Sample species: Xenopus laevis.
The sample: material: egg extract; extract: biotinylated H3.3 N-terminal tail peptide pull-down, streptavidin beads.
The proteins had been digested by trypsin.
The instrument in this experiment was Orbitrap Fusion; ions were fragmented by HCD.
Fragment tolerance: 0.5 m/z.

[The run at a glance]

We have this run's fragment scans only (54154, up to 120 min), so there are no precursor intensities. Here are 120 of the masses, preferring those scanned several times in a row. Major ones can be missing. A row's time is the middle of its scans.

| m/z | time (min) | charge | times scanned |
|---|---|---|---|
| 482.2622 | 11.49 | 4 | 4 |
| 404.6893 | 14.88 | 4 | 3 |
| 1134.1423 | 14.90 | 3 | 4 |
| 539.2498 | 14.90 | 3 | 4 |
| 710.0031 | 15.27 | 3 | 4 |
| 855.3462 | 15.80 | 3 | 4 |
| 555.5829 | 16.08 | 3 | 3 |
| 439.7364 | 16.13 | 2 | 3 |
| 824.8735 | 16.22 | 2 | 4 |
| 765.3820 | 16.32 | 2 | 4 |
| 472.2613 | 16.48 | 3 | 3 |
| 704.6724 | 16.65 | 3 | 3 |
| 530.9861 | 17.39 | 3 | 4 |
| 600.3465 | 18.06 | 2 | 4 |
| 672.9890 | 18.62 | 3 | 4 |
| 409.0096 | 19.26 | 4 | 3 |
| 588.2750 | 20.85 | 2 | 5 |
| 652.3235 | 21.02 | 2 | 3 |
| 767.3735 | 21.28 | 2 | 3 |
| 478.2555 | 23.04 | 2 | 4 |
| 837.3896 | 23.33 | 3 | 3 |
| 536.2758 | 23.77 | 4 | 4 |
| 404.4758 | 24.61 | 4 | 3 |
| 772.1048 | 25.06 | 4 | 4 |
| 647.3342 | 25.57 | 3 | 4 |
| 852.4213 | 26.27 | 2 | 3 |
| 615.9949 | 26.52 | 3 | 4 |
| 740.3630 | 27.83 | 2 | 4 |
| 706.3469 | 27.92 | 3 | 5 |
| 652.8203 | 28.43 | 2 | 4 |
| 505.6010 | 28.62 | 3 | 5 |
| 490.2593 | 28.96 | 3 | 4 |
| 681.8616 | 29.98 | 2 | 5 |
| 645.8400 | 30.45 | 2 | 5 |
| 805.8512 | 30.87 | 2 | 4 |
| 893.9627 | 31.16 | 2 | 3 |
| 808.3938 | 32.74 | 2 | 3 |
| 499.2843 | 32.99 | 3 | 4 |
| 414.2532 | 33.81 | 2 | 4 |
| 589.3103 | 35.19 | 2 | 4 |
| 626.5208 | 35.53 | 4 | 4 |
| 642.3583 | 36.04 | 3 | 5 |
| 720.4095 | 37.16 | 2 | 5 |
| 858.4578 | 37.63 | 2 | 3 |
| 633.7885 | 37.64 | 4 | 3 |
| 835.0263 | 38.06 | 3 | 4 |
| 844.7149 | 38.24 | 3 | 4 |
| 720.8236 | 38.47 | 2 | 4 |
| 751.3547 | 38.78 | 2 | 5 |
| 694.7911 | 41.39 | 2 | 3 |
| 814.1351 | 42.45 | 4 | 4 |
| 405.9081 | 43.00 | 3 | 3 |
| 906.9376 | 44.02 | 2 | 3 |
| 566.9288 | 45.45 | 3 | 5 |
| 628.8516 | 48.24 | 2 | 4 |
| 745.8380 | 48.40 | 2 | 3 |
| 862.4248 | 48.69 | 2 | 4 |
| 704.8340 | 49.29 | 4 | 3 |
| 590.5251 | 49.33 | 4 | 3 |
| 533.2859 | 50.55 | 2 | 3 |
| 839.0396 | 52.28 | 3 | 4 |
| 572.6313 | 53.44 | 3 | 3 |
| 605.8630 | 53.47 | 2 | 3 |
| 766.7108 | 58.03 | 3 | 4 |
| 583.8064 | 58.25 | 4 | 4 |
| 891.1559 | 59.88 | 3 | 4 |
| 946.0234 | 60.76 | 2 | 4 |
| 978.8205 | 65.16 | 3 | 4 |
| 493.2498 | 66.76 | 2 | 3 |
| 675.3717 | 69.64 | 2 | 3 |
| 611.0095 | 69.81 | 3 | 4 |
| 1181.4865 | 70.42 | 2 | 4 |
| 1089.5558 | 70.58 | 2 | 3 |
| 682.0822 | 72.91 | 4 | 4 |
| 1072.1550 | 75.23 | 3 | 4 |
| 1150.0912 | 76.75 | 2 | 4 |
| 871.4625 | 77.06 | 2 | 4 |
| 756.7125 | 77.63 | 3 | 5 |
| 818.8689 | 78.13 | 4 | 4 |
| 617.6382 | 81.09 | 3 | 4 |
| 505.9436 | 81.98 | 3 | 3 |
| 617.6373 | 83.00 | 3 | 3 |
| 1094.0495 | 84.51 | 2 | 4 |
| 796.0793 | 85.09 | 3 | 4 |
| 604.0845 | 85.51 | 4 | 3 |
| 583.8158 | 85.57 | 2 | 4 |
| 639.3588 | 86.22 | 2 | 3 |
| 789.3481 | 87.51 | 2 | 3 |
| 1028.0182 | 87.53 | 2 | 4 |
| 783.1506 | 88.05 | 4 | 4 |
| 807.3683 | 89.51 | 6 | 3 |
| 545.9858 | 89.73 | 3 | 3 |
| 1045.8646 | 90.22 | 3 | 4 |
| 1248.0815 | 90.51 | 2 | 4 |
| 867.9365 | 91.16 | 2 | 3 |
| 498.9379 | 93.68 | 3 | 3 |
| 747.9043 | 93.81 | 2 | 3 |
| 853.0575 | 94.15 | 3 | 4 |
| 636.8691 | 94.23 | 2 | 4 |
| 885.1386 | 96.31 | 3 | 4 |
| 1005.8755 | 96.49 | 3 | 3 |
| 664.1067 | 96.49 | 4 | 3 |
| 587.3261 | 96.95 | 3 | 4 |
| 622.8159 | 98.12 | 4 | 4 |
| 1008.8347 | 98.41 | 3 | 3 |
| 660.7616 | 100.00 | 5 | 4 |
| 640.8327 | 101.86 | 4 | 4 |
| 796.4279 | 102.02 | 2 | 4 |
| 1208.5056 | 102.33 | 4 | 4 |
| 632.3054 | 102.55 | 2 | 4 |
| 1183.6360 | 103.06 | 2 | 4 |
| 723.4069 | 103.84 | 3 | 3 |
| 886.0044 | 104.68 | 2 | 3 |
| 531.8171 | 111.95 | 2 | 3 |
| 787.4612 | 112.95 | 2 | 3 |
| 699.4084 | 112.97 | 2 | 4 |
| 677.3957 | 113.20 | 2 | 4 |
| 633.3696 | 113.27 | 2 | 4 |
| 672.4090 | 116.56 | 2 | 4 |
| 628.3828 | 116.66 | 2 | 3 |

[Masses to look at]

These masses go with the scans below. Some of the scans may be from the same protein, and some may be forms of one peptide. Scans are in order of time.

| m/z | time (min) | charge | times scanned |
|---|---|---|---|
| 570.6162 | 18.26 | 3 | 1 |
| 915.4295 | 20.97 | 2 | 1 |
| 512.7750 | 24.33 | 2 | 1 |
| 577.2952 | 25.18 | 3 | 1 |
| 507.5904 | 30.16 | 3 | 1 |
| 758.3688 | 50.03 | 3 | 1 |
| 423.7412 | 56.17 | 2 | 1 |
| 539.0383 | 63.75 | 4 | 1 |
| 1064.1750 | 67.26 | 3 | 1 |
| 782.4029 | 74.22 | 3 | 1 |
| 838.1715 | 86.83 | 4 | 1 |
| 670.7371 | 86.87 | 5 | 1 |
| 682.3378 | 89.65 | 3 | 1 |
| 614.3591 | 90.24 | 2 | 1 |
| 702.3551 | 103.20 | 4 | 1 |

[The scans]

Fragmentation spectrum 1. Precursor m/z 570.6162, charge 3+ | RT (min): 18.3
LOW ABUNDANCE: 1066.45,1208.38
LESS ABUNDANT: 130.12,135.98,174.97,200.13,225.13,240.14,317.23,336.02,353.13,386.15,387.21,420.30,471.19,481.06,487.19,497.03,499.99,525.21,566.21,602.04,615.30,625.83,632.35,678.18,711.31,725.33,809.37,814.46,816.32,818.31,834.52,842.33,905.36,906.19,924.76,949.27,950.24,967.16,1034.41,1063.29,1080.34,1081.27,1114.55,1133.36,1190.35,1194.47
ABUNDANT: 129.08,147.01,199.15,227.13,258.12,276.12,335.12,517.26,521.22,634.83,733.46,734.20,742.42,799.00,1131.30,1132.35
Sequence: LIQSHPESADDIQEK - very high, 99%
Protein: Spectrin alpha chain, non-erythrocytic 1 isoform X5 (sptan1.L, A0A8J1LHS5)
Fragment matches: y1-H2O (129.08), y1 (147.01), a2 (199.15), b2 (227.13), y2-H2O (258.12), y2 (276.12), y3-H2O (386.15), y3-NH3 (387.21), y4 (517.26), y10++ (566.21), y5-NH3 (615.30), y11-H2O++ (625.83), y5 (632.35), y11++ (634.83), y12++ (678.18), y13-H2O++ (733.46), y13++ (742.42), y14++ (799.00), y7 (818.31), y8 (905.36), y8 isotope (906.19), y9 (1034.41), y10 (1131.30), y10 isotope (1132.35)

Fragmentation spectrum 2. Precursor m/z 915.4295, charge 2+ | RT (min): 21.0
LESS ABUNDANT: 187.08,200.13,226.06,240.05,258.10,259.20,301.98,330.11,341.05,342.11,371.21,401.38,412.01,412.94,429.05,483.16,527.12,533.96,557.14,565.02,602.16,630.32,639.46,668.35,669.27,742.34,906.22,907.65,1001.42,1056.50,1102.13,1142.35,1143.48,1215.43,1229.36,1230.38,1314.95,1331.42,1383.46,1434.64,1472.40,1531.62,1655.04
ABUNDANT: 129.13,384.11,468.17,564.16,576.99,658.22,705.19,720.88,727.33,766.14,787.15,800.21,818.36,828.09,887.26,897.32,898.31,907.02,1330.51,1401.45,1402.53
Sequence: VSGNAATSSNLTYSSNEK - very high, 99%
Protein: Biorientation of chromosomes in cell division protein 1-like 1 isoform X1 (bod1l1.L, A0A8J1MR77)
Fragment matches: y1-H2O (129.13), b2 (187.08), b3-H2O (226.06), y2-H2O (258.10), a4 (330.11), b4-NH3 (341.05), b5-NH3 (412.01), b5 (429.05), b6-NH3 (483.16), y5 (564.16), y5 isotope (565.02), y6 (727.33), y7 (828.09), precursor-H2O++ (906.22), y10 (1142.35), y11 (1229.36), y11 isotope (1230.38), y12 (1330.51), y12 isotope (1331.42), y13-H2O (1383.46), y13 (1401.45), y13 isotope (1402.53), y14 (1472.40)

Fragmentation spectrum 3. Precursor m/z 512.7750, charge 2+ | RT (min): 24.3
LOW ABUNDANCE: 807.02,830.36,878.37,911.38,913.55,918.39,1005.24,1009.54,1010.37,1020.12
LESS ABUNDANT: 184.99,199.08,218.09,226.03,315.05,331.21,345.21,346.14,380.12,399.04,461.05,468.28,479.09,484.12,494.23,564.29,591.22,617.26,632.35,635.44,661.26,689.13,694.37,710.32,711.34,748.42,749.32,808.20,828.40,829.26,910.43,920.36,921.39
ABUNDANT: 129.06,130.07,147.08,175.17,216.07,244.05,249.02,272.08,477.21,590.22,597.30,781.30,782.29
Sequence: no confident match

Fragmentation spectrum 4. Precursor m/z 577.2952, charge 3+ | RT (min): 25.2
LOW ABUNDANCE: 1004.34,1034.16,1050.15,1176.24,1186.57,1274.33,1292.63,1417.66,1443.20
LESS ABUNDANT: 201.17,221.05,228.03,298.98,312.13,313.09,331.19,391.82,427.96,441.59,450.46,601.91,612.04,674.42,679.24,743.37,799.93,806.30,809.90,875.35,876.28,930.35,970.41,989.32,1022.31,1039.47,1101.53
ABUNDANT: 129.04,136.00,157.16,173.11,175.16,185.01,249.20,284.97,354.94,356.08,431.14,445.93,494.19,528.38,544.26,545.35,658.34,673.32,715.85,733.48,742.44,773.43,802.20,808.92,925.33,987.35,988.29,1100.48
Sequence: LADDNTIGKEEIQQR - very high, 99%
Protein: Spectrin alpha chain, non-erythrocytic 1 isoform X5 (sptan1.L, A0A8J1LHS5)
Fragment matches: a2 (157.16), y1 (175.16), b2 (185.01), y2-H2O (284.97), b8-H2O++ (391.82), y3 (431.14), y8++ (494.19), y4 (544.26), y11++ (658.34), y5 (673.32), y12++ (715.85), y13++ (773.43), y14-H2O++ (799.93), y6 (802.20), y14++ (808.92), y7 (930.35), y8-NH3 (970.41), y8 (987.35), y8 isotope (988.29), b10-H2O (1039.47), y9 (1100.48), y9 isotope (1101.53), b11 (1186.57)

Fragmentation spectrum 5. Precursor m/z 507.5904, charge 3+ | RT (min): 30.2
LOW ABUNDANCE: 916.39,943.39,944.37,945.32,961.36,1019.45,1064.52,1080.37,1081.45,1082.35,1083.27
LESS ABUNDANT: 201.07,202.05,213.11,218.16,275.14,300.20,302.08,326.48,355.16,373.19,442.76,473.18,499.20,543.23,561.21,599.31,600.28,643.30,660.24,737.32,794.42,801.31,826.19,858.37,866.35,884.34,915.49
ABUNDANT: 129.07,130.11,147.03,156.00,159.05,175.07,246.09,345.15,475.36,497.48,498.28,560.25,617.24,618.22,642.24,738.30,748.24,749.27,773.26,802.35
Sequence: LKEGDVMMGSQVAR - very high, 98%
Protein: Prostaglandin reductase 1 (XELAEV_18006685mg, A0A974I3R1)
Fragment matches: y1 (175.07), y2 (246.09), y3 (345.15), y4 (473.18), b5 (543.23), y5 (560.25), y5 isotope (561.21), y6-H2O (599.31), y6 (617.24), y6 isotope (618.22), b6 (642.24), b6 isotope (643.30), y7 (748.24), y7 isotope (749.27), b7 (773.26), b9-H2O (943.39), b9 (961.36)

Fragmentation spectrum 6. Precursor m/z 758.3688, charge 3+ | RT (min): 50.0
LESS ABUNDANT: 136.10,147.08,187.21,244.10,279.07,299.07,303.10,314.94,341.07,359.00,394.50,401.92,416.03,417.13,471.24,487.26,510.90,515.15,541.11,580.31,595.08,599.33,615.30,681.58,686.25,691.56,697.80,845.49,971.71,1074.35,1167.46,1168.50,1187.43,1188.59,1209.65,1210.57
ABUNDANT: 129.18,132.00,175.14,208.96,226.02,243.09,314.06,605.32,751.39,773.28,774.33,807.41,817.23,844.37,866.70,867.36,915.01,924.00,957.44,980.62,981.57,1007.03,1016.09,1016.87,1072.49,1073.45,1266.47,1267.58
Sequence: NQALNTDSYGHDLASAQALQR - very high, 99%
Protein: Spectrin alpha chain, non-erythrocytic 1 isoform X5 (sptan1.L, A0A8J1LHS5)
Fragment matches: Imm-Y (136.10), y1 (175.14), b2-NH3 (226.02), b2 (243.09), y2 (303.10), b3 (314.06), y3 (416.03), y4 (487.26), b5 (541.11), y11++ (605.32), y5 (615.30), y6 (686.25), y7 (773.28), y7 isotope (774.33), y15-H2O++ (807.41), y8 or b8 (844.37), y16++ (866.70), y17-H2O++ (915.01), y17++ (924.00), y9 (957.44), y18++ (980.62), y19++ (1016.09), y10 (1072.49), y10 isotope (1073.45), y11 (1209.65), y11 isotope (1210.57), y12 (1266.47), y12 isotope (1267.58)

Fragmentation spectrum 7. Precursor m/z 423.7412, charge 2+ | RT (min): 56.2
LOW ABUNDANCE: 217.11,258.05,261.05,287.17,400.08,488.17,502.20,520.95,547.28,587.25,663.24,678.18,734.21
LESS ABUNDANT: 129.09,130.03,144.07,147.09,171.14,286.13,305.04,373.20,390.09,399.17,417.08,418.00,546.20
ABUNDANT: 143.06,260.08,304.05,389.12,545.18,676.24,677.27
Sequence: GLMGDIIK - very high, 99%
Protein: Nucleoside diphosphate kinase A2 (P70011)
Fragment matches: y1-H2O (129.09), a2 (143.06), y1 (147.09), b2 (171.14), y2 (260.08), y3 (373.20), y4 (488.17), y5 (545.18), y5 isotope (546.20), b6 (587.25), y6 (676.24)

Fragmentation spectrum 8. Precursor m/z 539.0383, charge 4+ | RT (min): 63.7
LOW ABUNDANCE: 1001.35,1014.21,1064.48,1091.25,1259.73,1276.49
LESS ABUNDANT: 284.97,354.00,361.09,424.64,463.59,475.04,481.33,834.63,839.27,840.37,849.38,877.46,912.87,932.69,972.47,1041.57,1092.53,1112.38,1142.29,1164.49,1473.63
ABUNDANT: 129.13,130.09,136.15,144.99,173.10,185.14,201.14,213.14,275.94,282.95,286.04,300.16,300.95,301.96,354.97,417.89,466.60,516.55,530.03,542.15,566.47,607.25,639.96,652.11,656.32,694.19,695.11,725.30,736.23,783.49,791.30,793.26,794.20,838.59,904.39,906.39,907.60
Sequence: no confident match

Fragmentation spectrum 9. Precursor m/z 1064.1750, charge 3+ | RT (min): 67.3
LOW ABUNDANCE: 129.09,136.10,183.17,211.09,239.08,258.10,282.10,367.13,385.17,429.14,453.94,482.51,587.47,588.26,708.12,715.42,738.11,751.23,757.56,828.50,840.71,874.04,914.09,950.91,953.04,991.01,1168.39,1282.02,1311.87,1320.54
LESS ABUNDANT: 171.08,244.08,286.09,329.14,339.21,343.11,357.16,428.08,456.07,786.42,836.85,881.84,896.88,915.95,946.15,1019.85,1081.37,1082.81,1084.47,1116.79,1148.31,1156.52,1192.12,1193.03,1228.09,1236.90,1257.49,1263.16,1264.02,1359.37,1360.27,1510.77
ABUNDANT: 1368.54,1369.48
Sequence: VADGLPLAASMQEDEQSGRDLQQYQNQAK - high, 90%
Protein: Sec22l1b protein (sec22l1b, Q7ZWI9)
Fragment matches: y1-H2O (129.09), Imm-Y (136.10), b2 (171.08), a3 (258.10), b3 (286.09), y3-NH3 (329.14), b4 (343.11), a5 (428.08), b5 (456.07), y6 (751.23), b16++ (828.50), y15++ (896.88), y18++ (1082.81), b22++ (1156.52), y20++ (1192.12), y22++ (1263.16), y24++ (1368.54)

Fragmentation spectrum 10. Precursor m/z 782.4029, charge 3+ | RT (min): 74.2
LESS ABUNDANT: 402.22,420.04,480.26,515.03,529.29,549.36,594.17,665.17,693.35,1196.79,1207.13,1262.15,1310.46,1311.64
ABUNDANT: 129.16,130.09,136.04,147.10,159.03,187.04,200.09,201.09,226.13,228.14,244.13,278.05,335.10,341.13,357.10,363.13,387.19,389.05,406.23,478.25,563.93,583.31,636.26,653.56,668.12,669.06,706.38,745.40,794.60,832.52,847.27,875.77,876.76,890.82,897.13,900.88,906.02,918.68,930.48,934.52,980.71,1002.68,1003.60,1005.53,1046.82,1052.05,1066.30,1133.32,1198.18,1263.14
Sequence: NIIHGSDSVDSANKEIALWFK via the M+1 peak - high, 90%
Protein: Nucleoside diphosphate kinase A2 (P70011)
Fragment matches: y1-H2O (129.16), y1 (147.10), Imm-W (159.03), a2 (200.09), b2 (228.14), b3 (341.13), b4 (478.25), y3 (480.26), y18+++ (669.06), y19+++ (706.38), y18++ (1002.68), b13 (1310.46), b13 isotope (1311.64)

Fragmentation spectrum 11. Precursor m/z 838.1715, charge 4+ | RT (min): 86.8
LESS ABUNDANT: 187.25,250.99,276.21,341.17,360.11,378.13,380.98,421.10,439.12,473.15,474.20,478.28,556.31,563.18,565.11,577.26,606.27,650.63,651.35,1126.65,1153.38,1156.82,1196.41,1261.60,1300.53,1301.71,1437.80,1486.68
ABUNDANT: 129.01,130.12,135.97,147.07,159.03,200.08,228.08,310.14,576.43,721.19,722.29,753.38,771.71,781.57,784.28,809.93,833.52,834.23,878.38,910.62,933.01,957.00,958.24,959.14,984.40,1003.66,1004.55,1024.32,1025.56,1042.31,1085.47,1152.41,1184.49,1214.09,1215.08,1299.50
Sequence: NIIHGSDSVDSANKEIALWFKDEELVEYK - very high, 99%
Protein: Nucleoside diphosphate kinase A2 (P70011)
Fragment matches: y1-H2O (129.01), Imm-Y (135.97), y1 (147.07), Imm-W (159.03), a2 (200.08), b2 (228.08), y2 (310.14), b3 (341.17), y3-H2O (421.10), y3 (439.12), b4 (478.28), b11++ (563.18), y10++ (650.63), y5 (651.35), y19+++ (771.71), b15++ (784.28), y20+++ (809.93), b18++ (933.01), y25+++ (958.24), y8 (1024.32), y9 (1152.41), y9 isotope (1153.38), y19++ (1156.82), b12 (1196.41), y20++ (1214.09), y10 (1299.50), y10 isotope (1300.53)

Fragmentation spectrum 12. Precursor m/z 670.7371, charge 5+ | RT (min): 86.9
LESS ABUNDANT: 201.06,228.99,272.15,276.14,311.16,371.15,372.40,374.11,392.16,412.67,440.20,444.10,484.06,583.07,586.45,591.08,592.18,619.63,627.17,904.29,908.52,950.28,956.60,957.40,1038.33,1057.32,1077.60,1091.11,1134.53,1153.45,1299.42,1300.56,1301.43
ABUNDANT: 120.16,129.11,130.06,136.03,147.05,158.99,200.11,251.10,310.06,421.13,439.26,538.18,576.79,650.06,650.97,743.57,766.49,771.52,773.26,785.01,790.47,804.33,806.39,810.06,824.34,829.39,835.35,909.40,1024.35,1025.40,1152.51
The same neutral mass as scan 11, at another charge and at about the same time. The peaks in common include scan 11's y1, y2, y3, y8, y9, y19+++ and y20+++.
Sequence: NIIHGSDSVDSANKEIALWFKDEELVEYK - very high, 99%
Protein: Nucleoside diphosphate kinase A2 (P70011)
Fragment matches: y1-H2O (129.11), Imm-Y (136.03), y1 (147.05), Imm-W (158.99), a2 (200.11), y2 (310.06), b8++ (412.67), y3-H2O (421.13), y3 (439.26), y4 (538.18), y9++ (576.79), y11++ (743.57), y19+++ (771.52), b8-H2O (806.39), y20+++ (810.06), b8 (824.34), y13++ (835.35), y7 (909.40), y15++ (956.60), y8 (1024.35), b10 (1038.33), y17++ (1077.60), y9-H2O (1134.53), y9 (1152.51), y9 isotope (1153.45)

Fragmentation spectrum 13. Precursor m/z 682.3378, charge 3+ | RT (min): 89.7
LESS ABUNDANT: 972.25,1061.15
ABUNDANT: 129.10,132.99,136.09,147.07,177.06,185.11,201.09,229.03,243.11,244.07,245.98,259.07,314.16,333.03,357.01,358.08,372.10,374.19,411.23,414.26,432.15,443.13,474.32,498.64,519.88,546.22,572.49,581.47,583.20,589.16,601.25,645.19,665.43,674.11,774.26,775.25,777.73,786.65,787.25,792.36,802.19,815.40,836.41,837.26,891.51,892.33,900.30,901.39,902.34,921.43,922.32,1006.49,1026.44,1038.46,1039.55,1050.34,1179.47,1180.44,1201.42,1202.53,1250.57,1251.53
Sequence: MNQVEELYHNILEVGEK - very high, 99%
Protein: Spectrin alpha chain, non-erythrocytic 1 isoform X5 (sptan1.L, A0A8J1LHS5)
Fragment matches: y1-H2O (129.10), Imm-Y (136.09), y1 (147.07), b2 (245.98), y2-NH3 (259.07), y3 (333.03), b3 (374.19), y4 (432.15), y9++ (519.88), b9++ (572.49), y10++ (601.25), y13++ (786.65), y14++ (836.41), y15-H2O++ (891.51), y15++ (900.30), y9 (1038.46), y9 isotope (1039.55), y10 (1201.42), y10 isotope (1202.53)

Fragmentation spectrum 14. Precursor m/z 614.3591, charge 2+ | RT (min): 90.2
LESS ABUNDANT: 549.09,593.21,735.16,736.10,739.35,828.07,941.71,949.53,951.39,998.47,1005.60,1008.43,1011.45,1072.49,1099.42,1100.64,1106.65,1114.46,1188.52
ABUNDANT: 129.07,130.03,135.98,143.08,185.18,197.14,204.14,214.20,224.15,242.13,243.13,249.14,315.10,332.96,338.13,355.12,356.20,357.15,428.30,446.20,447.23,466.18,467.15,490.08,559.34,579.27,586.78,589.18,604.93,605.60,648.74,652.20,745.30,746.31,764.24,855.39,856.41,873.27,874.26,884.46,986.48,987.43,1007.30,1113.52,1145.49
Sequence: QLLQWIIEGK - very high, 99%
Protein: Prostaglandin reductase 1 (XELAEV_18006685mg, A0A974I3R1)
Fragment matches: y1-H2O (129.07), y2 (204.14), a2 (214.20), b2-H2O (224.15), b2 (242.13), y3 (332.96), b3-NH3 (338.13), b3 (355.12), y4 (446.20), y4 isotope (447.23), b4-NH3 (466.18), y5 (559.34), precursor-H2O++ (605.60), y6 (745.30), y7-H2O (855.39), y7-NH3 (856.41), y7 (873.27), y7 isotope (874.26), y8 (986.48), y9 (1099.42)

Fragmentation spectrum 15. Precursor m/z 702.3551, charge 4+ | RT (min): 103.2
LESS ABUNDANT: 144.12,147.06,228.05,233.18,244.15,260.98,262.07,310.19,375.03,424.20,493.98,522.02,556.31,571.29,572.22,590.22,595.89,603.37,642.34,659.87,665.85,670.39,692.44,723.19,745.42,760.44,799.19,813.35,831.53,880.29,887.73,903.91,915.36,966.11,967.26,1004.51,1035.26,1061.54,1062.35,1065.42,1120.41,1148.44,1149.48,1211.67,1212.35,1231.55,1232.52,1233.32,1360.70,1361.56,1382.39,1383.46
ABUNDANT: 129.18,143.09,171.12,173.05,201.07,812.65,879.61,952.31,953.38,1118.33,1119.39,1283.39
Sequence: AVGSAGSDDKLGFLKEIGFDEVFNYK - very high, 99%
Protein: Prostaglandin reductase 1 (XELAEV_18006685mg, A0A974I3R1)
Fragment matches: y1-H2O (129.18), a2 (143.09), y1 (147.06), b2 (171.12), b3 (228.05), y2 (310.19), y3 (424.20), y4 (571.29), y4 isotope (572.22), b13++ (603.37), b14++ (659.87), y5 (670.39), b9 (760.44), y22+++ (831.53), y24+++ (879.61), b25+++ (887.73), y15++ (903.91), b20++ (1004.51), y8 (1061.54), b22++ or y9 (1118.33), y10 (1231.55), y11 (1360.70)

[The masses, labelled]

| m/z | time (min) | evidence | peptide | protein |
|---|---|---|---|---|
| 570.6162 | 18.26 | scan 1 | LIQSHPESADDIQEK | sptan1.L |
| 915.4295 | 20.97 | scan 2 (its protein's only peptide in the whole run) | VSGNAATSSNLTYSSNEK | bod1l1.L (rests on one peptide) |
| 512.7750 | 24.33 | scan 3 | not assigned | - |
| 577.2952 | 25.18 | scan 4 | LADDNTIGKEEIQQR | sptan1.L |
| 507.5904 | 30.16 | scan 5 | LKEGDVMMGSQVAR | Prostaglandin reductase 1 (A0A974I3R1) |
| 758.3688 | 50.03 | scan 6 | NQALNTDSYGHDLASAQALQR | sptan1.L |
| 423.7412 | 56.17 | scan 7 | GLMGDIIK | Nucleoside diphosphate kinase A2 (P70011) |
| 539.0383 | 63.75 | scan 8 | not assigned | - |
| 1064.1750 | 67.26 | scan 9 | VADGLPLAASMQEDEQSGRDLQQYQNQAK | sec22l1b |
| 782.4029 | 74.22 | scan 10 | NIIHGSDSVDSANKEIALWFK via the M+1 peak | Nucleoside diphosphate kinase A2 (P70011) |
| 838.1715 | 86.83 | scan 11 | NIIHGSDSVDSANKEIALWFKDEELVEYK | Nucleoside diphosphate kinase A2 (P70011) |
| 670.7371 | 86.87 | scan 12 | NIIHGSDSVDSANKEIALWFKDEELVEYK | Nucleoside diphosphate kinase A2 (P70011) |
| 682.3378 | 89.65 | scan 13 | MNQVEELYHNILEVGEK | sptan1.L |
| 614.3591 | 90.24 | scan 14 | QLLQWIIEGK | Prostaglandin reductase 1 (A0A974I3R1) |
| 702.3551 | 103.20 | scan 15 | AVGSAGSDDKLGFLKEIGFDEVFNYK | Prostaglandin reductase 1 (A0A974I3R1) |

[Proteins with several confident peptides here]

- Scans 1, 4, 6 and 13: 4 peptides of Spectrin alpha chain, non-erythrocytic 1 isoform X5 (sptan1.L, A0A8J1LHS5). These scans cover residues 1066-1082, 1252-1272, 1298-1312 and 1834-1848 of its 2497 residues.
- Scans 5, 14 and 15: 3 peptides of Prostaglandin reductase 1 (XELAEV_18006685mg, A0A974I3R1). These scans cover residues 71-84, 183-208 and 299-308 of its 342 residues.
- Scans 7, 10, 11 and 12: 3 peptides of Nucleoside diphosphate kinase A2 (P70011). These scans cover residues 20-27 and 116-144 of its 154 residues.